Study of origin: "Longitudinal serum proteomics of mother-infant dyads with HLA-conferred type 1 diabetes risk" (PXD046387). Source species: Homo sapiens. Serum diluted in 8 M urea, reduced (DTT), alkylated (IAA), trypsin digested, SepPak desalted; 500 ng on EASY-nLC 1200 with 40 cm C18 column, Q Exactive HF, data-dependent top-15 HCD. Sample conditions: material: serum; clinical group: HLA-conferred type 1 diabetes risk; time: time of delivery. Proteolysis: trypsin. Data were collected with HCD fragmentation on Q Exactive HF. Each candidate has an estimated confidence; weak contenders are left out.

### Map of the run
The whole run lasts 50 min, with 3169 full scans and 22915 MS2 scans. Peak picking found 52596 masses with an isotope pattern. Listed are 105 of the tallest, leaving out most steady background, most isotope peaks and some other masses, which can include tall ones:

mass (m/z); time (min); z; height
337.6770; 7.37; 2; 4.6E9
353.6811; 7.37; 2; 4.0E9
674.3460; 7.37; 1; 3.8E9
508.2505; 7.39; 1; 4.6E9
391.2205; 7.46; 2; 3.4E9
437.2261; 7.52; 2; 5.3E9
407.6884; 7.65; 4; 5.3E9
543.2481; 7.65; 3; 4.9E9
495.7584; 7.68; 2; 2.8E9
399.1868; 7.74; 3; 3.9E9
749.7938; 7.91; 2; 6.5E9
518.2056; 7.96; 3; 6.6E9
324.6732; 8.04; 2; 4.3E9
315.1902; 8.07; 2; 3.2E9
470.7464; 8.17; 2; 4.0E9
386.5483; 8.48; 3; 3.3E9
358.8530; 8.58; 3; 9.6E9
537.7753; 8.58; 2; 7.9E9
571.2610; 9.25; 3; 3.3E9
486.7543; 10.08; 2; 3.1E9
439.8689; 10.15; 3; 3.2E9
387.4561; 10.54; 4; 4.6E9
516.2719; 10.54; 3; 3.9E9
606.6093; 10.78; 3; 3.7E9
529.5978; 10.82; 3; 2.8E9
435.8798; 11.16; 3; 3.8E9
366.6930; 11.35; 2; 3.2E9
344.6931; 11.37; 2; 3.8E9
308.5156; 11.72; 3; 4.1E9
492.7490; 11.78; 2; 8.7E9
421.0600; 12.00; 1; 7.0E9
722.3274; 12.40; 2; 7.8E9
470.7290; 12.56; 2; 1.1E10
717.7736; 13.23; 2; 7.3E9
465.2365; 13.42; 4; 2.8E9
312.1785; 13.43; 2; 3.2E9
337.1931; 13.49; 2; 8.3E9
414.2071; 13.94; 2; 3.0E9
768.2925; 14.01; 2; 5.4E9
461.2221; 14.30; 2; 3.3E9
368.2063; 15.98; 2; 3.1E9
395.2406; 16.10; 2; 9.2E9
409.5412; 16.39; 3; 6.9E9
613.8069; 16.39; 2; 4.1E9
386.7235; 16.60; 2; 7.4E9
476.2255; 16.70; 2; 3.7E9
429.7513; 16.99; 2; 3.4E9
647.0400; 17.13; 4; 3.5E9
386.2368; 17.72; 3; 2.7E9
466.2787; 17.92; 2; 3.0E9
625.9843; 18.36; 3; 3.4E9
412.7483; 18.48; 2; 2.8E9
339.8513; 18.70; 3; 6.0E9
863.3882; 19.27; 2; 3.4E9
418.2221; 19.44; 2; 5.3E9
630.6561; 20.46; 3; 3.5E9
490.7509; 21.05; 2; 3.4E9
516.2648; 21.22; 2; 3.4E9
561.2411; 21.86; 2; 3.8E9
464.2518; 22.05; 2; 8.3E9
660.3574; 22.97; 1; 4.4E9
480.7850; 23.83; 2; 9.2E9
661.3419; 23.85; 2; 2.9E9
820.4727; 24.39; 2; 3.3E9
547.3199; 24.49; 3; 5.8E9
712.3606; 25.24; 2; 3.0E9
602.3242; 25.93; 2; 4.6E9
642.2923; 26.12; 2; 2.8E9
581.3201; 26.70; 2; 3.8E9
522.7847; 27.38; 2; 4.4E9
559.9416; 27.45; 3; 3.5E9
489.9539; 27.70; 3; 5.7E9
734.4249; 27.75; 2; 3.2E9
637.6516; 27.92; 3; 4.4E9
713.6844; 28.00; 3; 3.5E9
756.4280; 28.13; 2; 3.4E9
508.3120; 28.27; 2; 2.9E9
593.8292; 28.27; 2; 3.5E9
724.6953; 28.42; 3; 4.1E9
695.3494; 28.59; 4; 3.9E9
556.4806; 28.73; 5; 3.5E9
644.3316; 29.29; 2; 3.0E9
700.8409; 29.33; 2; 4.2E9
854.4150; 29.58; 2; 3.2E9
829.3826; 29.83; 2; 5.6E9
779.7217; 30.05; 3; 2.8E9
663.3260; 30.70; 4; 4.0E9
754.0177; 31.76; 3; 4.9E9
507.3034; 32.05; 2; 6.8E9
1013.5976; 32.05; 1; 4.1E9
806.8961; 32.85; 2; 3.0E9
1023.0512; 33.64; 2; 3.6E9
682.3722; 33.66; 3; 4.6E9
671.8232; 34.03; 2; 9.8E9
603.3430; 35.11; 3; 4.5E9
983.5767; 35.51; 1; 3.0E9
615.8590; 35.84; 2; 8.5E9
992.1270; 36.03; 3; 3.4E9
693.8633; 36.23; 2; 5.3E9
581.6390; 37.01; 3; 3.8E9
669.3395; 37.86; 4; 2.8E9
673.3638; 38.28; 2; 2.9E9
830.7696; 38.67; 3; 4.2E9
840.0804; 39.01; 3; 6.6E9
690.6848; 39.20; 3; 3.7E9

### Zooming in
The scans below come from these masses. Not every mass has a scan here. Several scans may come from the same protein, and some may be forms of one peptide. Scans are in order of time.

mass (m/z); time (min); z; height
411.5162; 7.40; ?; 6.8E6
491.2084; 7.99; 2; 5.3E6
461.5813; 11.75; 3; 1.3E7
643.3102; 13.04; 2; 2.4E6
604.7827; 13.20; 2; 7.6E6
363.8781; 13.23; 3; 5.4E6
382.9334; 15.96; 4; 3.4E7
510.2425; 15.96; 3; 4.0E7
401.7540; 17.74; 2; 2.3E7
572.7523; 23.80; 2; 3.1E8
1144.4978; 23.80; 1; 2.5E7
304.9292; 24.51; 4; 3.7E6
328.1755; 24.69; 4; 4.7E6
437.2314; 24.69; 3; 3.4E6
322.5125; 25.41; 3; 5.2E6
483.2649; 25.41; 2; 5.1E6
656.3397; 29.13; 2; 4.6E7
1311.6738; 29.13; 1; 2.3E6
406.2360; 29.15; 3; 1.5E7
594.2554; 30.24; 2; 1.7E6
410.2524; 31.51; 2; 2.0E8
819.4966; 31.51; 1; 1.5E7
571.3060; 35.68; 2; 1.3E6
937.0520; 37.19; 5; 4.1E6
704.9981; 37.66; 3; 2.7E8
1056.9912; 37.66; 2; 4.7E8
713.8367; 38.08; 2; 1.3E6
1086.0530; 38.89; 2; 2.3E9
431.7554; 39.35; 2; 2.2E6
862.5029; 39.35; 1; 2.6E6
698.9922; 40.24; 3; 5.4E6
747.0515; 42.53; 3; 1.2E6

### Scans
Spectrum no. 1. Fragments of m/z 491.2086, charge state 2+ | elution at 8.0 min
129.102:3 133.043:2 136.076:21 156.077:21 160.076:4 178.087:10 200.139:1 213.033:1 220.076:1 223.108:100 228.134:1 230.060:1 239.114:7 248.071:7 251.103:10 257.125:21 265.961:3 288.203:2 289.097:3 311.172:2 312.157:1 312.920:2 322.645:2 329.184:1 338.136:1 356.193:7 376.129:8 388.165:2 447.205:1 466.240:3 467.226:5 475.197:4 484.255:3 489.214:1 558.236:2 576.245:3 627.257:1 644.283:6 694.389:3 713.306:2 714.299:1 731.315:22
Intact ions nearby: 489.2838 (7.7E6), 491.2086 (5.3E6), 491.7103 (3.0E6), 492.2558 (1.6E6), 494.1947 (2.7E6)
Best candidate: SYSC[+57.0215]QVTH (confident)
Peak assignments:
| m/z | ion |
|---|---|
| 156.077 | y1 |
| 257.125 | y2 |
| 356.193 | y3 |
| 484.255 | y4 |
| 644.283 | y5 |
| 322.645 | y5^2 |
| 731.315 | y6 |
| 251.103 | b2 |
| 338.136 | b3 |
| 239.114 | y2-H2O |
| 466.240 | y4-H2O |
| 467.226 | y4-NH3 |
| 627.257 | y5-NH3 |
| 713.306 | y6-H2O |
| 223.108 | a2 |
| 200.139 | int(QV-CO) |
| 220.076 | int(SC[+57.0215]-CO) |
| 228.134 | int(QV) |
| 230.060 | int(SC[+57.0215]-H2O) |
| 248.071 | int(SC[+57.0215]) |
| 289.097 | int(C[+57.0215]Q) |
| 311.172 | int(QVT-H2O) |
| 329.184 | int(QVT) |
| 376.129 | int(SC[+57.0215]Q) |
| 388.165 | int(C[+57.0215]QV) |
| 475.197 | int(SC[+57.0215]QV) |
| 489.214 | int(C[+57.0215]QVT) |
| 133.043 | imm. C(cam) |
| 136.076 | imm. Y |

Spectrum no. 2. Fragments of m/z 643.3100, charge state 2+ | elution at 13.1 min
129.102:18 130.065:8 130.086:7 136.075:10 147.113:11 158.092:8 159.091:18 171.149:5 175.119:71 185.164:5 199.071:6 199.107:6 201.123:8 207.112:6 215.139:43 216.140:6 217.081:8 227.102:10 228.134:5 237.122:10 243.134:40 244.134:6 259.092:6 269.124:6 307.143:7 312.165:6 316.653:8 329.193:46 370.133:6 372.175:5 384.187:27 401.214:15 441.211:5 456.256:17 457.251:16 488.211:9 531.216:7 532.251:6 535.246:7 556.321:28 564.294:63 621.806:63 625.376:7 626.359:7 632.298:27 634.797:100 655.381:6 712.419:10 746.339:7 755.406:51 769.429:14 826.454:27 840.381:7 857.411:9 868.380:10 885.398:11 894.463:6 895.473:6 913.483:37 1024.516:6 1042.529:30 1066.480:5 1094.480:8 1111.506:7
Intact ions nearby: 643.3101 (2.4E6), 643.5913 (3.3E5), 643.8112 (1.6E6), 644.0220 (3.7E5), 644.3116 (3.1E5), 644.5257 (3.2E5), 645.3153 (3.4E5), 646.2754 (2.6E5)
Best candidate: [+43.0058]-DSERPSGIPER (tentative)
Peak assignments:
| m/z | ion |
|---|---|
| 175.119 | y1 |
| 401.214 | y3 |
| 755.406 | y7 |
| 456.256 | y8^2 |
| 564.294 | y10^2 |
| 531.216 | b4 |
| 885.398 | b8 |
| 1111.506 | b10 |
| 158.092 | y1-NH3 |
| 384.187 | y3-NH3 |
| 868.380 | b8-NH3 |
| 1094.480 | b10-NH3 |
| 857.411 | a8 |
| 634.797 | prec-NH3^2 |

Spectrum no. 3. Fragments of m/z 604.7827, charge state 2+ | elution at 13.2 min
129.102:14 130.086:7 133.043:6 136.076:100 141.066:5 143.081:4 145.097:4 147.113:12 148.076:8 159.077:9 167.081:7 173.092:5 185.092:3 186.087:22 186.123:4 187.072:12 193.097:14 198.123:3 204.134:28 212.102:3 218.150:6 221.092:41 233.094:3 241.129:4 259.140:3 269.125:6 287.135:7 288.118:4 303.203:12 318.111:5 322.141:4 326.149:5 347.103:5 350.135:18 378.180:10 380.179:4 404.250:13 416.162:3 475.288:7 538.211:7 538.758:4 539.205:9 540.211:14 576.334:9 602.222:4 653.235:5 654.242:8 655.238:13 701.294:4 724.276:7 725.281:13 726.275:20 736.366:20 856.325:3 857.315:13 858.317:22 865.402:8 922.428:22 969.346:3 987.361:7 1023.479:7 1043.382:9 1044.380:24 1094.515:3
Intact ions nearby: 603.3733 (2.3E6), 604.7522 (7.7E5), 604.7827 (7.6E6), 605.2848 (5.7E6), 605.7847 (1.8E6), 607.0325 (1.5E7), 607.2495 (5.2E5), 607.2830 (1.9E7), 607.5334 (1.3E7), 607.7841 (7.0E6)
Best candidate: [+43.0058]-AATGEC[+57.0215]TATVGK (fairly confident)
Peak assignments:
| m/z | ion |
|---|---|
| 147.113 | y1 |
| 204.134 | y2 |
| 303.203 | y3 |
| 404.250 | y4 |
| 475.288 | y5 |
| 576.334 | y6 |
| 736.366 | y7 |
| 865.402 | y8 |
| 922.428 | y9 |
| 1023.479 | y10 |
| 1094.515 | y11 |
| 186.087 | b2 |
| 287.135 | b3 |
| 129.102 | y1-H2O |
| 130.086 | y1-NH3 |
| 186.123 | y2-H2O |
| 538.758 | y11-H2O^2 |
| 269.125 | b3-H2O |
| 326.149 | b4-H2O |
| 259.140 | a3 |
| 288.118 | int(TGE) |
| 347.103 | int(GEC[+57.0215]) |
| 133.043 | imm. C(cam) |

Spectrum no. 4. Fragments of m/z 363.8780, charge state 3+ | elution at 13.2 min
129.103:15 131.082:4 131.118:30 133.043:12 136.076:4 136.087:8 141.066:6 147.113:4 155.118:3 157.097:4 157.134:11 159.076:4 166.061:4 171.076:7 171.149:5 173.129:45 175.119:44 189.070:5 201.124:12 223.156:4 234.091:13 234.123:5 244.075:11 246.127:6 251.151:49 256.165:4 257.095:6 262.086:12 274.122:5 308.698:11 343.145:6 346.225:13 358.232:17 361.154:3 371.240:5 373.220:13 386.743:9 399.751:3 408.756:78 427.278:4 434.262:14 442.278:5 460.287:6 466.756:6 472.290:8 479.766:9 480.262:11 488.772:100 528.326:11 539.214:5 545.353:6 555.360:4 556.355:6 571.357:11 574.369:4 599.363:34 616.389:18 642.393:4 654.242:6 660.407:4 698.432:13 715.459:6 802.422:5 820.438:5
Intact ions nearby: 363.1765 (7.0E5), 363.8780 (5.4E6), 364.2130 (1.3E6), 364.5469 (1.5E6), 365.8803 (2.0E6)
Best candidate: AMATVTALRR (leaning)
Peak assignments:
| m/z | ion |
|---|---|
| 175.119 | y1 |
| 616.389 | y5 |
| 308.698 | y5^2 |
| 715.459 | y6 |
| 358.232 | y6^2 |
| 408.756 | y7^2 |
| 274.122 | b3 |
| 427.278 | y3-NH3 |
| 599.363 | y5-NH3 |
| 698.432 | y6-NH3 |
| 399.751 | y7-H2O^2 |
| 246.127 | a3 |
| 442.278 | int(TALR) |

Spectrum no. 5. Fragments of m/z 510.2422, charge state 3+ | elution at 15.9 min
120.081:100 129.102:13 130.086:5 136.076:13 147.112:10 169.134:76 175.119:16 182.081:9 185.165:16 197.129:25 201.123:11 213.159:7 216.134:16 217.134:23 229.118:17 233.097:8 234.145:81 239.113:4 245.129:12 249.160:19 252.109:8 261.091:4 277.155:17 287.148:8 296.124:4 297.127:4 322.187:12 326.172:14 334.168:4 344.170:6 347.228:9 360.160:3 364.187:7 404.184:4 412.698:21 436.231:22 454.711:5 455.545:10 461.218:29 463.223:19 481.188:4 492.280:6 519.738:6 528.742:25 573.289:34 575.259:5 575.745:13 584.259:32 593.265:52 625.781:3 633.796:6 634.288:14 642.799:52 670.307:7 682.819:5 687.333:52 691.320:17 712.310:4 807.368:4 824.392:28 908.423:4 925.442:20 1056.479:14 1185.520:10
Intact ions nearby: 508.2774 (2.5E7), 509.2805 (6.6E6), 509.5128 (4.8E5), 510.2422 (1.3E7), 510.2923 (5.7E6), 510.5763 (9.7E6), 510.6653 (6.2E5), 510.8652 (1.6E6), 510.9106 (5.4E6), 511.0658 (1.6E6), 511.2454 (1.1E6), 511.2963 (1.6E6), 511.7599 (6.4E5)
Best candidate: FPVEMTHNHNFR (confident)
Peak assignments:
| m/z | ion |
|---|---|
| 175.119 | y1 |
| 322.187 | y2 |
| 436.231 | y3 |
| 573.289 | y4 |
| 287.148 | y4^2 |
| 687.333 | y5 |
| 344.170 | y5^2 |
| 824.392 | y6 |
| 412.698 | y6^2 |
| 925.442 | y7 |
| 463.223 | y7^2 |
| 1056.479 | y8 |
| 528.742 | y8^2 |
| 1185.520 | y9 |
| 593.265 | y9^2 |
| 642.799 | y10^2 |
| 691.320 | y11^2 |
| 461.218 | y11^3 |
| 245.129 | b2 |
| 670.307 | y5-NH3 |
| 807.368 | y6-NH3 |
| 404.184 | y6-NH3^2 |
| 454.711 | y7-NH3^2 |
| 519.738 | y8-H2O^2 |
| 584.259 | y9-H2O^2 |
| 633.796 | y10-H2O^2 |
| 634.288 | y10-NH3^2 |
| 682.819 | y11-NH3^2 |
| 217.134 | a2 |
| 169.134 | int(PV-CO) |
| 197.129 | int(PV) |
| 201.123 | int(VE-CO) |
| 229.118 | int(VE) |
| 233.097 | int(MT) |
| 239.113 | int(TH) |
| 252.109 | int(HN) |
| 261.091 | int(EM) |
| 326.172 | int(PVE) |
| 360.160 | int(VEM) |
| 120.081 | imm. F |

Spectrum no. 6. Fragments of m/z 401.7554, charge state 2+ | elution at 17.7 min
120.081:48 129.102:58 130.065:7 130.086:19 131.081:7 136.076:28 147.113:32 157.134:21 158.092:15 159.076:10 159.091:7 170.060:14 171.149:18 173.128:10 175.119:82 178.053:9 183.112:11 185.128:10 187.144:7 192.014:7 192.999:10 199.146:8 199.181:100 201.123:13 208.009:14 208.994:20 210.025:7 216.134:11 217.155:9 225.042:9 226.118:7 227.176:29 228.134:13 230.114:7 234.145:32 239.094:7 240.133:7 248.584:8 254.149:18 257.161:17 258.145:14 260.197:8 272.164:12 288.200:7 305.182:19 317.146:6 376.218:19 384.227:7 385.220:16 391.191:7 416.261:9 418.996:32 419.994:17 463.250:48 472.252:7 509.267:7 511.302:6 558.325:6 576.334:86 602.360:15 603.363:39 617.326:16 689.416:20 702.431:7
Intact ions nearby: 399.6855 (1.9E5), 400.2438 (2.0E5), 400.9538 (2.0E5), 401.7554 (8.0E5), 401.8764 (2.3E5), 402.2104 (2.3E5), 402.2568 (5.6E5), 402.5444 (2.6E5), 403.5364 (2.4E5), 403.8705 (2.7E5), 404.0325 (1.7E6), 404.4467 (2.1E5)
Best candidate: LIASALSK (doubtful) / [+43.0058]-VSISLLK (doubtful) / [+43.0058]-VSLSILK (doubtful)
Peak assignments (top candidate):
| m/z | ion |
|---|---|
| 147.113 | y1 |
| 234.145 | y2 |
| 576.334 | y6 |
| 689.416 | y7 |
| 227.176 | b2 |
| 129.102 | y1-H2O |
| 130.086 | y1-NH3 |
| 216.134 | y2-H2O |
| 201.123 | y4-NH3^2 |
| 558.325 | y6-H2O |
| 199.181 | a2 |
| 230.114 | int(ASA) |

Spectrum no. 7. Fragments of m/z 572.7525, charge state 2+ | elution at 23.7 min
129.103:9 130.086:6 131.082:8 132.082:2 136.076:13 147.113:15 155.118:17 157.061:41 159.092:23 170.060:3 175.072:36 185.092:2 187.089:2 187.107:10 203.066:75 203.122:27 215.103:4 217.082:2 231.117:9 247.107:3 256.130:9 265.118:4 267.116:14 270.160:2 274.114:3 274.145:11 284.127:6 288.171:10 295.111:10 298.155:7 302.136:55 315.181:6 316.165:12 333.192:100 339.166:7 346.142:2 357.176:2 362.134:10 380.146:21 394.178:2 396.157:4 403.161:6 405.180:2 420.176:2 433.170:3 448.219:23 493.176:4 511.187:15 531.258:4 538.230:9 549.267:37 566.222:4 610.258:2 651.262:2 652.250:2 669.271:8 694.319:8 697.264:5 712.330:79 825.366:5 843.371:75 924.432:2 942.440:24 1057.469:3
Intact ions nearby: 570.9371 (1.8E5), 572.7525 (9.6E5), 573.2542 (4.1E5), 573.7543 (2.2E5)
Best candidate: SDVMYTDWK (confident)
Peak assignments:
| m/z | ion |
|---|---|
| 147.113 | y1 |
| 333.192 | y2 |
| 448.219 | y3 |
| 549.267 | y4 |
| 712.330 | y5 |
| 843.371 | y6 |
| 942.440 | y7 |
| 1057.469 | y8 |
| 203.066 | b2 |
| 302.136 | b3 |
| 433.170 | b4 |
| 129.103 | y1-H2O |
| 130.086 | y1-NH3 |
| 315.181 | y2-H2O |
| 316.165 | y2-NH3 |
| 531.258 | y4-H2O |
| 694.319 | y5-H2O |
| 825.366 | y6-H2O |
| 924.432 | y7-H2O |
| 284.127 | b3-H2O |
| 175.072 | a2 |
| 405.180 | a4 |
| 187.107 | int(DV-CO) |
| 203.122 | int(VM-CO) |
| 215.103 | int(DV) |
| 217.082 | int(TD) |
| 231.117 | int(VM) |
| 247.107 | int(YT-H2O) |
| 265.118 | int(YT) |
| 267.116 | int(MY-CO) |
| 295.111 | int(MY) |
| 346.142 | int(DVM) |
| 362.134 | int(YTD-H2O) |
| 380.146 | int(YTD) |
| 394.178 | int(VMY) |
| 396.157 | int(MYT) |
| 403.161 | int(TDW) |
| 511.187 | int(MYTD) |
| 566.222 | int(YTDW) |
| 136.076 | imm. Y |
| 159.092 | imm. W |

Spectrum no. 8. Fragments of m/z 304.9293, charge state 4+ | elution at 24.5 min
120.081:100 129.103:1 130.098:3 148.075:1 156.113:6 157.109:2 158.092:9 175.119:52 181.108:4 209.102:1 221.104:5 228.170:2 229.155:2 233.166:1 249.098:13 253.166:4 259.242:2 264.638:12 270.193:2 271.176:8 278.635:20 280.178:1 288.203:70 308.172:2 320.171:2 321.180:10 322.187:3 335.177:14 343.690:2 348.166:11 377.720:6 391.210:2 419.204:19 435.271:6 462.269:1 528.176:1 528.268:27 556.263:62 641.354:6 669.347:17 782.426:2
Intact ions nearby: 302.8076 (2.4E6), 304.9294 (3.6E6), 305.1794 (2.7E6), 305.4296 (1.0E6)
Best candidate: [-18.0106]-EHVAHLLFLR (leaning)
Peak assignments:
| m/z | ion |
|---|---|
| 175.119 | y1 |
| 288.203 | y2 |
| 435.271 | y3 |
| 249.098 | b2 |
| 348.166 | b3 |
| 419.204 | b4 |
| 556.263 | b5 |
| 278.635 | b5^2 |
| 669.347 | b6 |
| 335.177 | b6^2 |
| 782.426 | b7 |
| 157.109 | y1-H2O |
| 158.092 | y1-NH3 |
| 270.193 | y2-H2O |
| 271.176 | y2-NH3 |
| 221.104 | a2 |
| 320.171 | a3 |
| 391.210 | a4 |
| 528.268 | a5 |
| 641.354 | a6 |
| 181.108 | int(AH-CO) |
| 209.102 | int(AH) |
| 308.172 | int(HVA) |
| 322.187 | int(AHL) |
| 120.081 | imm. F |

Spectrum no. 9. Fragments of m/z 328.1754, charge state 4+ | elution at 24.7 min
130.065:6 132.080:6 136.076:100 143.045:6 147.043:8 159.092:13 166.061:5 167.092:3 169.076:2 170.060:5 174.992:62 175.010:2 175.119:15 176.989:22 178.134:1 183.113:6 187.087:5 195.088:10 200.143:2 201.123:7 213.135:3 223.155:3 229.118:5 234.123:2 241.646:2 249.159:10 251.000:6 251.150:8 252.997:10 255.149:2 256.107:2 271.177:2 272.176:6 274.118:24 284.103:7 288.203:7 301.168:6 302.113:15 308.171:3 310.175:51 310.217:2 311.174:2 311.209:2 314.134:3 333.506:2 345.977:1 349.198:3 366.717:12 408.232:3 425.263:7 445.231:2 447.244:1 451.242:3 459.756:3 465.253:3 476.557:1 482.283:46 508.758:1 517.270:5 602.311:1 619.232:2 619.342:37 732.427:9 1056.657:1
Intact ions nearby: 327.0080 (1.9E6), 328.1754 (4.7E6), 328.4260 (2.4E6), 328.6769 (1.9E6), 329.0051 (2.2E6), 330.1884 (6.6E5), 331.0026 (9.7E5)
Best candidate: YLDWIHGHIR (confident)
Peak assignments:
| m/z | ion |
|---|---|
| 175.119 | y1 |
| 288.203 | y2 |
| 425.263 | y3 |
| 213.135 | y3^2 |
| 482.283 | y4 |
| 241.646 | y4^2 |
| 619.342 | y5 |
| 310.175 | y5^2 |
| 732.427 | y6 |
| 366.717 | y6^2 |
| 459.756 | y7^2 |
| 517.270 | y8^2 |
| 271.177 | y2-NH3 |
| 408.232 | y3-NH3 |
| 465.253 | y4-NH3 |
| 602.311 | y5-NH3 |
| 451.242 | y7-NH3^2 |
| 508.758 | y8-NH3^2 |
| 249.159 | a2 |
| 167.092 | int(HG-CO) |
| 195.088 | int(HG) |
| 201.123 | int(LD-CO) |
| 223.155 | int(IH-CO) |
| 229.118 | int(LD) |
| 251.150 | int(IH) |
| 274.118 | int(DW-CO) |
| 302.113 | int(DW) |
| 308.171 | int(IHG) |
| 445.231 | int(IHGH) |
| 136.076 | imm. Y |
| 159.092 | imm. W |

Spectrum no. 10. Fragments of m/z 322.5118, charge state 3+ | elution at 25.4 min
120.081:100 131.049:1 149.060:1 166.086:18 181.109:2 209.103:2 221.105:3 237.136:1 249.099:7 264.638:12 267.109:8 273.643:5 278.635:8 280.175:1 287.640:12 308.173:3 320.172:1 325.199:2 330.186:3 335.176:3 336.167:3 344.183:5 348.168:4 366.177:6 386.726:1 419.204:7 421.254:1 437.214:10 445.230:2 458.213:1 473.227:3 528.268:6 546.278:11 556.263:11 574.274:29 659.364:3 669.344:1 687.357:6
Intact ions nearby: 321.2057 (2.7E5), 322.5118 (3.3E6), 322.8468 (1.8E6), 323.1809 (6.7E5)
Best candidate: EHVAHLLF (confident)
Peak assignments:
| m/z | ion |
|---|---|
| 166.086 | y1 |
| 267.109 | b2 |
| 366.177 | b3 |
| 437.214 | b4 |
| 574.274 | b5 |
| 287.640 | b5^2 |
| 687.357 | b6 |
| 344.183 | b6^2 |
| 249.099 | b2-H2O |
| 348.168 | b3-H2O |
| 419.204 | b4-H2O |
| 556.263 | b5-H2O |
| 278.635 | b5-H2O^2 |
| 669.344 | b6-H2O |
| 335.176 | b6-H2O^2 |
| 546.278 | a5 |
| 659.364 | a6 |
| 181.109 | int(AH-CO) |
| 209.103 | int(AH) |
| 237.136 | int(HV) |
| 308.173 | int(HVA) |
| 421.254 | int(VAHL) |
| 445.230 | int(HVAH) |
| 120.081 | imm. F |

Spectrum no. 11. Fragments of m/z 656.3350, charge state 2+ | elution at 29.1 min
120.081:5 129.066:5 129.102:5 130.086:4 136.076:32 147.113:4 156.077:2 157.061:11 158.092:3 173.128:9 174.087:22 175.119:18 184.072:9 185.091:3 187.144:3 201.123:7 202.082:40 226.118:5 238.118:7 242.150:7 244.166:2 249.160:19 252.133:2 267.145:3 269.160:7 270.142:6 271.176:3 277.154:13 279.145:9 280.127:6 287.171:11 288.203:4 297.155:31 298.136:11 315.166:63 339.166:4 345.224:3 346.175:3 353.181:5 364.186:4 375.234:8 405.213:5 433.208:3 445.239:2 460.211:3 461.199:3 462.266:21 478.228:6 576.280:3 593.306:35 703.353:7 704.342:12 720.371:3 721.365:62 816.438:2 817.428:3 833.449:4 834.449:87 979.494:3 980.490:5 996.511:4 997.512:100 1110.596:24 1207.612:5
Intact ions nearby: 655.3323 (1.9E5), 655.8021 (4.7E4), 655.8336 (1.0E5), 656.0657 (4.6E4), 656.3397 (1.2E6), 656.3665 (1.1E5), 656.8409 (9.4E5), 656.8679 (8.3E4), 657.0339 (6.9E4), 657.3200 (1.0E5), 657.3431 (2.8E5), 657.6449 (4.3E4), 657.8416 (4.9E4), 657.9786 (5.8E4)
Best candidate: NSLYLQMN[+0.9840]SLK (fairly confident)
Peak assignments:
| m/z | ion |
|---|---|
| 147.113 | y1 |
| 462.266 | y4 |
| 593.306 | y5 |
| 297.155 | y5^2 |
| 721.365 | y6 |
| 834.449 | y7 |
| 997.512 | y8 |
| 1110.596 | y9 |
| 202.082 | b2 |
| 315.166 | b3 |
| 478.228 | b4 |
| 129.102 | y1-H2O |
| 130.086 | y1-NH3 |
| 445.239 | y4-NH3 |
| 576.280 | y5-NH3 |
| 703.353 | y6-H2O |
| 704.342 | y6-NH3 |
| 816.438 | y7-H2O |
| 817.428 | y7-NH3 |
| 979.494 | y8-H2O |
| 980.490 | y8-NH3 |
| 184.072 | b2-H2O |
| 298.136 | b3-NH3 |
| 460.211 | b4-H2O |
| 461.199 | b4-NH3 |
| 174.087 | a2 |
| 287.171 | a3 |
| 173.128 | int(SL-CO) |
| 201.123 | int(SL) |
| 136.076 | imm. Y |

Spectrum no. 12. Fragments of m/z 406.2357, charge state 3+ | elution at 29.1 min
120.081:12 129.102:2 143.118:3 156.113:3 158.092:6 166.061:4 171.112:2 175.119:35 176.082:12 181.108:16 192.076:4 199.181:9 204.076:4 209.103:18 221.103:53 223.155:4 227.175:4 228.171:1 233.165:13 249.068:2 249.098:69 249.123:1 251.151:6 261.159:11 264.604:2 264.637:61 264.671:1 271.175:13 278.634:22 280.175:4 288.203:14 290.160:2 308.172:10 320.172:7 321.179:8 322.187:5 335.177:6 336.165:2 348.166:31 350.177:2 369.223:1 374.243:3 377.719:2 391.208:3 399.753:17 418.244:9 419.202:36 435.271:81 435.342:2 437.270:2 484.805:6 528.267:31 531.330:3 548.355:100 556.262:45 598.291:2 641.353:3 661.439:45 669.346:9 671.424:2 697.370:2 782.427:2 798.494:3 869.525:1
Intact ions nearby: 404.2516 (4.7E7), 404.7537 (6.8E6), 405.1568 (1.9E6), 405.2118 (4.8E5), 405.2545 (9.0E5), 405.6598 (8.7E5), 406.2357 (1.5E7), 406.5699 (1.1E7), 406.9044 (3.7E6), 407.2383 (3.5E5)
Best candidate: [-18.0106]-EHVAHLLFLR (leaning)
Peak assignments:
| m/z | ion |
|---|---|
| 175.119 | y1 |
| 288.203 | y2 |
| 435.271 | y3 |
| 548.355 | y4 |
| 661.439 | y5 |
| 798.494 | y6 |
| 399.753 | y6^2 |
| 484.805 | y8^2 |
| 369.223 | y9^3 |
| 249.098 | b2 |
| 348.166 | b3 |
| 419.202 | b4 |
| 556.262 | b5 |
| 278.634 | b5^2 |
| 669.346 | b6 |
| 335.177 | b6^2 |
| 782.427 | b7 |
| 158.092 | y1-NH3 |
| 271.175 | y2-NH3 |
| 418.244 | y3-NH3 |
| 531.330 | y4-NH3 |
| 221.103 | a2 |
| 320.172 | a3 |
| 391.208 | a4 |
| 528.267 | a5 |
| 641.353 | a6 |
| 143.118 | int(VA-CO) |
| 171.112 | int(VA) |
| 181.108 | int(AH-CO) |
| 199.181 | int(LL-CO) |
| 209.103 | int(AH) |
| 223.155 | int(HL-CO) |
| 227.175 | int(LL) |
| 233.165 | int(LF-CO) |
| 251.151 | int(HL) |
| 261.159 | int(LF) |
| 308.172 | int(HVA) |
| 322.187 | int(AHL) |
| 374.243 | int(LLF) |
| 120.081 | imm. F |

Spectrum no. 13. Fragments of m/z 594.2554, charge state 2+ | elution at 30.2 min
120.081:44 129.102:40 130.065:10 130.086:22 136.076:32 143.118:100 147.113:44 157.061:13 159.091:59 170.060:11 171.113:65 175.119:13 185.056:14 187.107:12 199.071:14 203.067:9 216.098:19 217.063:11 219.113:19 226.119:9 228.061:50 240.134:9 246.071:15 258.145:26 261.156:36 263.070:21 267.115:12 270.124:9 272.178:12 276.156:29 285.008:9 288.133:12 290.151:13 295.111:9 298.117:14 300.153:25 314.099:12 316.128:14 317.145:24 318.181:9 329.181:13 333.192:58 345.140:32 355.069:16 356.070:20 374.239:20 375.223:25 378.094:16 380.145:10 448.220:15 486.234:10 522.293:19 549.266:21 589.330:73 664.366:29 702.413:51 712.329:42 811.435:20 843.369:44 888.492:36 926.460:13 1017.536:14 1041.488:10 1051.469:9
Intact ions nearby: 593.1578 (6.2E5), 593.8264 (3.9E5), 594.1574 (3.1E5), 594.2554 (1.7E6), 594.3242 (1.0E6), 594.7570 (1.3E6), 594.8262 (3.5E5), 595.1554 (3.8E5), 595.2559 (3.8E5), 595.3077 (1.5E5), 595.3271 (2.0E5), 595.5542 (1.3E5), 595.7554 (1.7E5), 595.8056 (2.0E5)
Against scan 7, this peptide measures about 43.01 Da heavier. The peaks in common include that scan's y1, y2, y3, y4, y5 and y6. Shifted by that mass: that scan's b2 to 246.071, b3 to 345.140.
Best candidate: [+43.0058]-SDVMYTDWK (fairly confident)
Peak assignments:
| m/z | ion |
|---|---|
| 147.113 | y1 |
| 333.192 | y2 |
| 448.220 | y3 |
| 549.266 | y4 |
| 712.329 | y5 |
| 843.369 | y6 |
| 246.071 | b2 |
| 345.140 | b3 |
| 129.102 | y1-H2O |
| 130.086 | y1-NH3 |
| 228.061 | b2-H2O |
| 317.145 | a3 |
| 380.145 | int(YTD) |
| 136.076 | imm. Y |
| 159.091 | imm. W |

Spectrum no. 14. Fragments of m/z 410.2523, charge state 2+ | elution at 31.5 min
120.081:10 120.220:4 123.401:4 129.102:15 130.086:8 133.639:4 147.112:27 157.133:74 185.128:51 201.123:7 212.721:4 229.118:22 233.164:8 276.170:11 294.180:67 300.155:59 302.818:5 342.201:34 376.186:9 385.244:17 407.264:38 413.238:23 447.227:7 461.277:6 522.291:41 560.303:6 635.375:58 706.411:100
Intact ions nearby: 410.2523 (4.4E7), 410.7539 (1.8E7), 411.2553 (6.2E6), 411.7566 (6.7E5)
Best candidate: IAIDLFK (confident)
Peak assignments:
| m/z | ion |
|---|---|
| 147.112 | y1 |
| 294.180 | y2 |
| 407.264 | y3 |
| 522.291 | y4 |
| 635.375 | y5 |
| 706.411 | y6 |
| 185.128 | b2 |
| 413.238 | b4 |
| 129.102 | y1-H2O |
| 130.086 | y1-NH3 |
| 276.170 | y2-H2O |
| 157.133 | a2 |
| 385.244 | a4 |
| 201.123 | int(ID-CO) |
| 229.118 | int(ID) |
| 300.155 | int(AID) |
| 342.201 | int(IDL) |
| 376.186 | int(DLF) |
| 120.081 | imm. F |

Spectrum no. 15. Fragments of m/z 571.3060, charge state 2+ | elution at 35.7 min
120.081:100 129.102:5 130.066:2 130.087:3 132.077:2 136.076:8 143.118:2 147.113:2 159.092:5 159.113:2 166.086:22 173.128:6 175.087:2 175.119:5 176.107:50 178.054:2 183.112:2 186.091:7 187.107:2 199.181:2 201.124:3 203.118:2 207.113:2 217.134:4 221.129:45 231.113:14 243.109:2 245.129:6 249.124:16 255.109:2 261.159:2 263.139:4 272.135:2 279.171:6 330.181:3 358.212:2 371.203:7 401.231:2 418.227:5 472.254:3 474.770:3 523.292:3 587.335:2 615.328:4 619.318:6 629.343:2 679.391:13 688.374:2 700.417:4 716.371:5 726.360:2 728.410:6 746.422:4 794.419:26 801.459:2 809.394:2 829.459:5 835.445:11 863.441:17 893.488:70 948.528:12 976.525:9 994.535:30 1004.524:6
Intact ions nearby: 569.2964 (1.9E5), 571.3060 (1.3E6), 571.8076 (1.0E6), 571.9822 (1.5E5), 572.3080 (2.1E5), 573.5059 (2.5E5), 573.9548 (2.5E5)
Best candidate: FTVDRPFLF (confident)
Peak assignments:
| m/z | ion |
|---|---|
| 166.086 | y1 |
| 279.171 | y2 |
| 523.292 | y4 |
| 679.391 | y5 |
| 794.419 | y6 |
| 893.488 | y7 |
| 994.535 | y8 |
| 249.124 | b2 |
| 619.318 | b5 |
| 716.371 | b6 |
| 863.441 | b7 |
| 976.525 | b8 |
| 261.159 | y2-H2O |
| 231.113 | b2-H2O |
| 330.181 | b3-H2O |
| 221.129 | a2 |
| 688.374 | a6 |
| 835.445 | a7 |
| 948.528 | a8 |
| 173.128 | int(TV-CO) |
| 183.112 | int(TV-H2O) |
| 201.124 | int(TV) |
| 217.134 | int(PF-CO) |
| 245.129 | int(PF) |
| 272.135 | int(DR) |
| 358.212 | int(PFL) |
| 371.203 | int(VDR) |
| 401.231 | int(RPF) |
| 472.254 | int(TVDR) |
| 120.081 | imm. F |

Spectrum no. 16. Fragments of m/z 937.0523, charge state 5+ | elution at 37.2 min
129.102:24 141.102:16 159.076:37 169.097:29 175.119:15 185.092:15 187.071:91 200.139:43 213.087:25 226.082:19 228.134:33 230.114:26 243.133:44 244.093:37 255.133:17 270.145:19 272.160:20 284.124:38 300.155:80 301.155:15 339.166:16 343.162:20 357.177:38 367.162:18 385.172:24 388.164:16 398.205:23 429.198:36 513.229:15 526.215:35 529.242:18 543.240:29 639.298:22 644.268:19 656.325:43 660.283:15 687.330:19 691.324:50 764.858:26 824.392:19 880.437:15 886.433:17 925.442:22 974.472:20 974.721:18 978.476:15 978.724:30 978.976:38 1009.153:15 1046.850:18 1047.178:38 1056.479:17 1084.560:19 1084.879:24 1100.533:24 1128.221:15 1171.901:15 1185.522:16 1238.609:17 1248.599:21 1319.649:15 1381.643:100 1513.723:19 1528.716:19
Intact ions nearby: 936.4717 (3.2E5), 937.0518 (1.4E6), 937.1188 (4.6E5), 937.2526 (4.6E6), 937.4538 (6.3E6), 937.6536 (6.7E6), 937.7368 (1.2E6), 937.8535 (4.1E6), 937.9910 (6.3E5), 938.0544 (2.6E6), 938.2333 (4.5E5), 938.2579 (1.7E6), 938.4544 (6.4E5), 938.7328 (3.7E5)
Against scan 5, the neutral mass is about 3152.52 Da heavier. Shared peaks include scan 5's y1, y5, y6, y7, y8, y9 and y11^2.
Best candidate: DALENIDPATQMMILNC[+57.0215]IYFKGSWVNKFPVEMTHNHNFR (confident)
Peak assignments:
| m/z | ion |
|---|---|
| 175.119 | y1 |
| 687.330 | y5 |
| 824.392 | y6 |
| 925.442 | y7 |
| 1056.479 | y8 |
| 1185.522 | y9 |
| 1381.643 | y11 |
| 691.324 | y11^2 |
| 1528.716 | y12 |
| 764.858 | y12^2 |
| 1100.533 | y18^2 |
| 1319.649 | y21^2 |
| 1009.153 | y24^3 |
| 1046.850 | y25^3 |
| 1128.221 | y27^3 |
| 1171.901 | y28^3 |
| 187.071 | b2 |
| 300.155 | b3 |
| 429.198 | b4 |
| 543.240 | b5 |
| 656.325 | b6 |
| 526.215 | b5-NH3 |
| 639.298 | b6-NH3 |
| 159.076 | a2 |
| 272.160 | a3 |
| 141.102 | int(PA-CO) |
| 169.097 | int(PA) |
| 185.092 | int(DP-CO) |
| 200.139 | int(NI-CO) |
| 213.087 | int(DP) |
| 226.082 | int(EN-H2O) |
| 228.134 | int(NI) |
| 230.114 | int(TQ) |
| 243.133 | int(LE) |
| 244.093 | int(EN) |
| 270.145 | int(PAT) |
| 284.124 | int(DPA) |
| 339.166 | int(LEN-H2O) |
| 343.162 | int(NID) |
| 357.177 | int(LEN) |
| 385.172 | int(DPAT) |
| 388.164 | int(LNC[+57.0215]) |
| 398.205 | int(PATQ) |
| 529.242 | int(PATQM) |
| 660.283 | int(PATQMM) |
| 1047.178 | y25^3 iso1 |

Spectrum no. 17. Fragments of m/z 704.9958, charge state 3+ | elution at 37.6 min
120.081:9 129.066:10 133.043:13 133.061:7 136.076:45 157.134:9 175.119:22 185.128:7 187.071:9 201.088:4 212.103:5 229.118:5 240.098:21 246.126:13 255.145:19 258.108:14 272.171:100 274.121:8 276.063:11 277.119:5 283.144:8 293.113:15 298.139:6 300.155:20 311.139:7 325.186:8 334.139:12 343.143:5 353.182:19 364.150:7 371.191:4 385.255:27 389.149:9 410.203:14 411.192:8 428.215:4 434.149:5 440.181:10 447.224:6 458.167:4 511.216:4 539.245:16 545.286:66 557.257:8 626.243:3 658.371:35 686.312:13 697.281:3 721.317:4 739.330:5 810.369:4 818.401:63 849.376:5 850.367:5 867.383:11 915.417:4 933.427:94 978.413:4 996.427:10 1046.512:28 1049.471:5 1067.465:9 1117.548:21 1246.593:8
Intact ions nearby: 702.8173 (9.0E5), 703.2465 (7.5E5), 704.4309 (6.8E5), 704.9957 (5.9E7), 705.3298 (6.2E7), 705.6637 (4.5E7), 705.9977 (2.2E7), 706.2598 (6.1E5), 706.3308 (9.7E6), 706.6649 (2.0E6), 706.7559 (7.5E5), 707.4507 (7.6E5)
Best candidate: EQLGEFYEALDC[+57.0215]LC[+57.0215]IPR (confident)
Peak assignments:
| m/z | ion |
|---|---|
| 175.119 | y1 |
| 272.171 | y2 |
| 385.255 | y3 |
| 545.286 | y4 |
| 658.371 | y5 |
| 818.401 | y6 |
| 933.427 | y7 |
| 1046.512 | y8 |
| 1117.548 | y9 |
| 1246.593 | y10 |
| 258.108 | b2 |
| 371.191 | b3 |
| 428.215 | b4 |
| 557.257 | b5 |
| 867.383 | b7 |
| 996.427 | b8 |
| 1067.465 | b9 |
| 255.145 | y2-NH3 |
| 915.417 | y7-H2O |
| 240.098 | b2-H2O |
| 353.182 | b3-H2O |
| 410.203 | b4-H2O |
| 539.245 | b5-H2O |
| 686.312 | b6-H2O |
| 849.376 | b7-H2O |
| 850.367 | b7-NH3 |
| 978.413 | b8-H2O |
| 157.134 | int(AL-CO) |
| 185.128 | int(AL) |
| 187.071 | int(GE) |
| 201.088 | int(EA) |
| 229.118 | int(LD) |
| 246.126 | int(C[+57.0215]L-CO) |
| 274.121 | int(C[+57.0215]L) |
| 276.063 | int(DC[+57.0215]) |
| 277.119 | int(EF) |
| 283.144 | int(FY-CO) |
| 293.113 | int(YE) |
| 300.155 | int(LGE) |
| 311.139 | int(FY) |
| 334.139 | int(GEF) |
| 364.150 | int(YEA) |
| 389.149 | int(LDC[+57.0215]) |
| 434.149 | int(C[+57.0215]LC[+57.0215]) |
| 440.181 | int(EFY) |
| 447.224 | int(LGEF) |
| 511.216 | int(FYEA) |
| 120.081 | imm. F |
| 133.043 | imm. C(cam) |
| 136.076 | imm. Y |

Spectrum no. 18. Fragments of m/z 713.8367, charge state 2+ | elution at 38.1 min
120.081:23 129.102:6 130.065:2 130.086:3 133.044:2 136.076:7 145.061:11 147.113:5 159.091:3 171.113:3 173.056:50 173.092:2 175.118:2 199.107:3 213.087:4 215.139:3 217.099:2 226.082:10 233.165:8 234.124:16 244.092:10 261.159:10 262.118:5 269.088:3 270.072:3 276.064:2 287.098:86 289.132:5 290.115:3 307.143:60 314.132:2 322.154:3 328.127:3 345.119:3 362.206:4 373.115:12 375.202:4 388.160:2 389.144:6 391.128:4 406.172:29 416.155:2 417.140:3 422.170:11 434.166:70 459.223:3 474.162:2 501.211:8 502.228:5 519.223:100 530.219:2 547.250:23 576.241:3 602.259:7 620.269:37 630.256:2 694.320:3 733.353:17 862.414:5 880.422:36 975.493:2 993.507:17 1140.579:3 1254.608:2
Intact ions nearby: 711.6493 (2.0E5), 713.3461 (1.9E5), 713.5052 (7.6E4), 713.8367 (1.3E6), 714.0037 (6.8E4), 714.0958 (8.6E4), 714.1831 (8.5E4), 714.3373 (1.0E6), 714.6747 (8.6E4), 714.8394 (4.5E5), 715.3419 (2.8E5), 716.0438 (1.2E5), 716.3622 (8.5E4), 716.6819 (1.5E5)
Best candidate: [+43.0058]-ENFLFLTPDC[+57.0215]K (fairly confident)
Peak assignments:
| m/z | ion |
|---|---|
| 147.113 | y1 |
| 307.143 | y2 |
| 422.170 | y3 |
| 519.223 | y4 |
| 620.269 | y5 |
| 733.353 | y6 |
| 880.422 | y7 |
| 993.507 | y8 |
| 1140.579 | y9 |
| 1254.608 | y10 |
| 173.056 | b1 |
| 287.098 | b2 |
| 434.166 | b3 |
| 547.250 | b4 |
| 694.320 | b5 |
| 129.102 | y1-H2O |
| 130.086 | y1-NH3 |
| 289.132 | y2-H2O |
| 290.115 | y2-NH3 |
| 501.211 | y4-H2O |
| 602.259 | y5-H2O |
| 862.414 | y7-H2O |
| 975.493 | y8-H2O |
| 269.088 | b2-H2O |
| 270.072 | b2-NH3 |
| 416.155 | b3-H2O |
| 417.140 | b3-NH3 |
| 530.219 | b4-NH3 |
| 145.061 | a1 |
| 406.172 | a3 |
| 171.113 | int(TP-CO) |
| 199.107 | int(TP) |
| 213.087 | int(PD) |
| 215.139 | int(LT) |
| 233.165 | int(FL-CO) |
| 234.124 | int(NF-CO) |
| 261.159 | int(FL) |
| 262.118 | int(NF) |
| 276.064 | int(DC[+57.0215]) |
| 314.132 | int(TPD) |
| 362.206 | int(FLT) |
| 373.115 | int(PDC[+57.0215]) |
| 375.202 | int(NFL) |
| 474.162 | int(TPDC[+57.0215]) |
| 120.081 | imm. F |
| 133.044 | imm. C(cam) |

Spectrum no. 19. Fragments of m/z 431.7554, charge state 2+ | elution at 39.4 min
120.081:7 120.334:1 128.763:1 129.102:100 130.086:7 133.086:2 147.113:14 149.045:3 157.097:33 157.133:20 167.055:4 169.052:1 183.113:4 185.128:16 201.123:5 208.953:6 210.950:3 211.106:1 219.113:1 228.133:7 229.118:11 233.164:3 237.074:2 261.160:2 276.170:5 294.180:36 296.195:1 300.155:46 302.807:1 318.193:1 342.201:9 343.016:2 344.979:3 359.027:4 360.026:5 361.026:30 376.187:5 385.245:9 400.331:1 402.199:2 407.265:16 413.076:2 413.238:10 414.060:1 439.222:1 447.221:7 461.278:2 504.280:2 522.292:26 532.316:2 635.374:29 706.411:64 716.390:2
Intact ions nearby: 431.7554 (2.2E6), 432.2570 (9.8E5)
Against scan 14, this peptide measures about 43.01 Da heavier. Recurring here: that scan's y1, y2, y3, y4, y5 and y6. Moved by the same mass: scan 14's b2 to 228.133.
Best candidate: [+43.0058]-IAIDLFK (fairly confident)
Peak assignments:
| m/z | ion |
|---|---|
| 147.113 | y1 |
| 294.180 | y2 |
| 407.265 | y3 |
| 522.292 | y4 |
| 635.374 | y5 |
| 318.193 | y5^2 |
| 706.411 | y6 |
| 157.097 | b1 |
| 228.133 | b2 |
| 716.390 | b6 |
| 130.086 | y1-NH3 |
| 276.170 | y2-H2O |
| 504.280 | y4-H2O |
| 129.102 | a1 |
| 157.133 | int(AI-CO) |
| 185.128 | int(AI) |
| 201.123 | int(ID-CO) |
| 229.118 | int(ID) |
| 233.164 | int(LF-CO) |
| 261.160 | int(LF) |
| 300.155 | int(AID) |
| 342.201 | int(IDL) |
| 376.187 | int(DLF) |
| 413.238 | int(AIDL) |
| 120.081 | imm. F |

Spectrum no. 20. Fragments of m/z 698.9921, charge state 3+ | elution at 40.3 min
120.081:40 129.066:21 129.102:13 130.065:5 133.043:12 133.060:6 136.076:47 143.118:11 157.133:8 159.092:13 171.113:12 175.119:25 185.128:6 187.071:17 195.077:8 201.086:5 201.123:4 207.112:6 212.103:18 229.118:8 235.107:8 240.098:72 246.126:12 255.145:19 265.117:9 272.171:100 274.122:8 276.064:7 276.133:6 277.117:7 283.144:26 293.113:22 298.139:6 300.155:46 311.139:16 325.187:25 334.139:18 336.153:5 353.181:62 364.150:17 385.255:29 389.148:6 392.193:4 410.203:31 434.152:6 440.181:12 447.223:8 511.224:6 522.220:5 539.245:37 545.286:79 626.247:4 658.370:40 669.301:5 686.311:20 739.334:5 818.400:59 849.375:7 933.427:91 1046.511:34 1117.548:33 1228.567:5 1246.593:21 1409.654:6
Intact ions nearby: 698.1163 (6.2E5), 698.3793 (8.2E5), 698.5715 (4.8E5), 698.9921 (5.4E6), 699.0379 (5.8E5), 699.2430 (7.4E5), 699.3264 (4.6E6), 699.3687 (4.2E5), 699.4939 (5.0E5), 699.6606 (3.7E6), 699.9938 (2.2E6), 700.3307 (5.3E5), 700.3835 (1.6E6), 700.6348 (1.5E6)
Against scan 17, this peptide measures about 18.01 Da lighter. The peaks in common include scan 17's y3, y4, y5, y6, y7, y8, y9 and y10. Shifted by that mass: scan 17's b2 to 240.098, b3 to 353.181, b4 to 410.203, b5 to 539.245, b7 to 849.375.
Best candidate: [-18.0106]-EQLGEFYEALDC[+57.0215]LC[+57.0215]IPR (leaning)
Peak assignments:
| m/z | ion |
|---|---|
| 175.119 | y1 |
| 272.171 | y2 |
| 385.255 | y3 |
| 545.286 | y4 |
| 658.370 | y5 |
| 818.400 | y6 |
| 933.427 | y7 |
| 1046.511 | y8 |
| 1117.548 | y9 |
| 1246.593 | y10 |
| 1409.654 | y11 |
| 240.098 | b2 |
| 353.181 | b3 |
| 410.203 | b4 |
| 539.245 | b5 |
| 686.311 | b6 |
| 849.375 | b7 |
| 255.145 | y2-NH3 |
| 336.153 | b3-NH3 |
| 392.193 | b4-H2O |
| 522.220 | b5-NH3 |
| 212.103 | a2 |
| 325.187 | a3 |
| 143.118 | int(LG-CO) |
| 157.133 | int(AL-CO) |
| 171.113 | int(LG) |
| 185.128 | int(AL) |
| 187.071 | int(GE) |
| 201.086 | int(EA) |
| 201.123 | int(LD-CO) |
| 229.118 | int(LD) |
| 246.126 | int(C[+57.0215]L-CO) |
| 265.117 | int(YE-CO) |
| 274.122 | int(C[+57.0215]L) |
| 276.064 | int(DC[+57.0215]) |
| 277.117 | int(EF) |
| 283.144 | int(FY-CO) |
| 293.113 | int(YE) |
| 300.155 | int(LGE) |
| 311.139 | int(FY) |
| 334.139 | int(GEF) |
| 364.150 | int(YEA) |
| 389.148 | int(LDC[+57.0215]) |
| 434.152 | int(C[+57.0215]LC[+57.0215]) |
| 440.181 | int(EFY) |
| 447.223 | int(LGEF) |
| 120.081 | imm. F |
| 133.043 | imm. C(cam) |
| 136.076 | imm. Y |

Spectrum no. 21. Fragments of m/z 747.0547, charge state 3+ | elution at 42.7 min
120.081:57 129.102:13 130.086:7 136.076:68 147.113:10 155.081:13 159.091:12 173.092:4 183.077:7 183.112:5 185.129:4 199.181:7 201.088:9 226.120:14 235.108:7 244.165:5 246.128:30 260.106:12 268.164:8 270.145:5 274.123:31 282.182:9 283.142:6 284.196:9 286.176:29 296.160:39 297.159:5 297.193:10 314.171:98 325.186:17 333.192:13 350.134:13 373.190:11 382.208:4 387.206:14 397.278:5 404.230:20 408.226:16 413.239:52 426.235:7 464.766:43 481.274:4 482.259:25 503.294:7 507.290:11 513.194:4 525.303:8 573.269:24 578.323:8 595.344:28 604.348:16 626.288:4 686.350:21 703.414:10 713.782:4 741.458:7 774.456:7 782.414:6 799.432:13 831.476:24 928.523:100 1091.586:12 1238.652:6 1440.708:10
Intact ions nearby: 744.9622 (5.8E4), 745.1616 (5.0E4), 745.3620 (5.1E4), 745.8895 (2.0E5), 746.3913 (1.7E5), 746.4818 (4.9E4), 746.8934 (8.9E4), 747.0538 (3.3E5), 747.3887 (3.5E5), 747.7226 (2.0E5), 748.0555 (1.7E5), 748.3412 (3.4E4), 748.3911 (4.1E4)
Best candidate: [+27.9949]-ATLVC[+57.0215]LISDFYPGAVTVAWK (fairly confident)
Peak assignments:
| m/z | ion |
|---|---|
| 147.113 | y1 |
| 333.192 | y2 |
| 404.230 | y3 |
| 503.294 | y4 |
| 604.348 | y5 |
| 703.414 | y6 |
| 774.456 | y7 |
| 831.476 | y8 |
| 928.523 | y9 |
| 464.766 | y9^2 |
| 1091.586 | y10 |
| 1238.652 | y11 |
| 1440.708 | y13 |
| 201.088 | b2 |
| 314.171 | b3 |
| 413.239 | b4 |
| 573.269 | b5 |
| 686.350 | b6 |
| 799.432 | b7 |
| 129.102 | y1-H2O |
| 130.086 | y1-NH3 |
| 387.206 | y3-NH3 |
| 183.077 | b2-H2O |
| 296.160 | b3-H2O |
| 173.092 | a2 |
| 286.176 | a3 |
| 155.081 | int(PG) |
| 226.120 | int(PGA) |
| 246.128 | int(C[+57.0215]L-CO) |
| 260.106 | int(VC[+57.0215]) |
| 274.123 | int(C[+57.0215]L) |
| 325.186 | int(PGAV) |
| 350.134 | int(SDF) |
| 373.190 | int(LVC[+57.0215]) |
| 426.235 | int(PGAVT) |
| 513.194 | int(SDFY) |
| 525.303 | int(PGAVTV) |
| 120.081 | imm. F |
| 136.076 | imm. Y |
| 159.091 | imm. W |

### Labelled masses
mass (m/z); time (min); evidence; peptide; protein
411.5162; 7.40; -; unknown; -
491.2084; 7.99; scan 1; SYSC[+57.0215]QVTH; Immunoglobulin lambda-1 light chain (P0DOX8) (or a close relative)
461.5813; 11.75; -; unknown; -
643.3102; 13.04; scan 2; [+43.0058]-DSERPSGIPER (uncertain); IGLV3-27 (or a close relative), if the peptide is right
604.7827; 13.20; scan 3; [+43.0058]-AATGEC[+57.0215]TATVGK; KNG1
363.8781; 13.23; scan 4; AMATVTALRR (uncertain); ALDOA (or a close relative), if the peptide is right
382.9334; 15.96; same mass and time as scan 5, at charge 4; FPVEMTHNHNFR; SERPIND1
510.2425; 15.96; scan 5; FPVEMTHNHNFR; SERPIND1
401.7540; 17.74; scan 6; LIASALSK (only a guess); -
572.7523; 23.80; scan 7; SDVMYTDWK; ORM2
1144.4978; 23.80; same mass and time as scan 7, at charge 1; SDVMYTDWK; ORM2
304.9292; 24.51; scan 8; [-18.0106]-EHVAHLLFLR (uncertain); ORM2, if the peptide is right
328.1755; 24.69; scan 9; YLDWIHGHIR; PROC
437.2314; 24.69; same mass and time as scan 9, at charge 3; YLDWIHGHIR; PROC
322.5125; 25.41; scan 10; EHVAHLLF; ORM2
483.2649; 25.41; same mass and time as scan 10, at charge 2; EHVAHLLF; ORM2
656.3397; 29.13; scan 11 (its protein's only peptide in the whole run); NSLYLQMN[+0.9840]SLK; IGHV3-72 (rests on one peptide)
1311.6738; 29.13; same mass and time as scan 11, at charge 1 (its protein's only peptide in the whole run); NSLYLQMN[+0.9840]SLK; IGHV3-72 (rests on one peptide)
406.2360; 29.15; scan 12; [-18.0106]-EHVAHLLFLR (uncertain); ORM2, if the peptide is right
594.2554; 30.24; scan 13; [+43.0058]-SDVMYTDWK; ORM2
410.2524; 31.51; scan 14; IAIDLFK; SERPIND1
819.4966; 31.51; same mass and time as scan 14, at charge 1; IAIDLFK; SERPIND1
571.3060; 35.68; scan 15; FTVDRPFLF; SERPIND1
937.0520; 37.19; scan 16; DALENIDPATQMMILNC[+57.0215]IYFKGSWVNKFPVEMTHNHNFR; SERPIND1
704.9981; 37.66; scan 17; EQLGEFYEALDC[+57.0215]LC[+57.0215]IPR; ORM2
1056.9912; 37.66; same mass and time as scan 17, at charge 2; EQLGEFYEALDC[+57.0215]LC[+57.0215]IPR; ORM2
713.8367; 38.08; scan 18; [+43.0058]-ENFLFLTPDC[+57.0215]K; KNG1
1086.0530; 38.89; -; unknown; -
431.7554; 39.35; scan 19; [+43.0058]-IAIDLFK; SERPIND1
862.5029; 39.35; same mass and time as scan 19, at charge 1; [+43.0058]-IAIDLFK; SERPIND1
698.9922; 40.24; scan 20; [-18.0106]-EQLGEFYEALDC[+57.0215]LC[+57.0215]IPR (uncertain); ORM2, if the peptide is right
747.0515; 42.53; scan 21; [+27.9949]-ATLVC[+57.0215]LISDFYPGAVTVAWK; Immunoglobulin lambda-1 light chain (P0DOX8) (or a close relative)

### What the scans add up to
- Scans 1 and 21: 2 peptides of Immunoglobulin lambda-1 light chain (P0DOX8). These scans cover residues 134-153 and 194-201 of its 216 residues. Each could also come from a close relative.
- Scans 3 and 18: 2 peptides of Kininogen-1 (KNG1, P01042). These scans cover residues 102-113 and 209-219 of its 644 residues.
- Scans 5, 14, 15, 16 and 19: 4 peptides of Heparin cofactor 2 (SERPIND1, P05546). These scans cover residues 276-314, 432-438 and 469-477 of its 499 residues.
- Scans 7, 10, 13 and 17: 3 peptides of Alpha-1-acid glycoprotein 2 (ORM2, P19652). These scans cover residues 114-121 and 154-179 of its 201 residues. Scans 8, 12 and 20 may belong here too.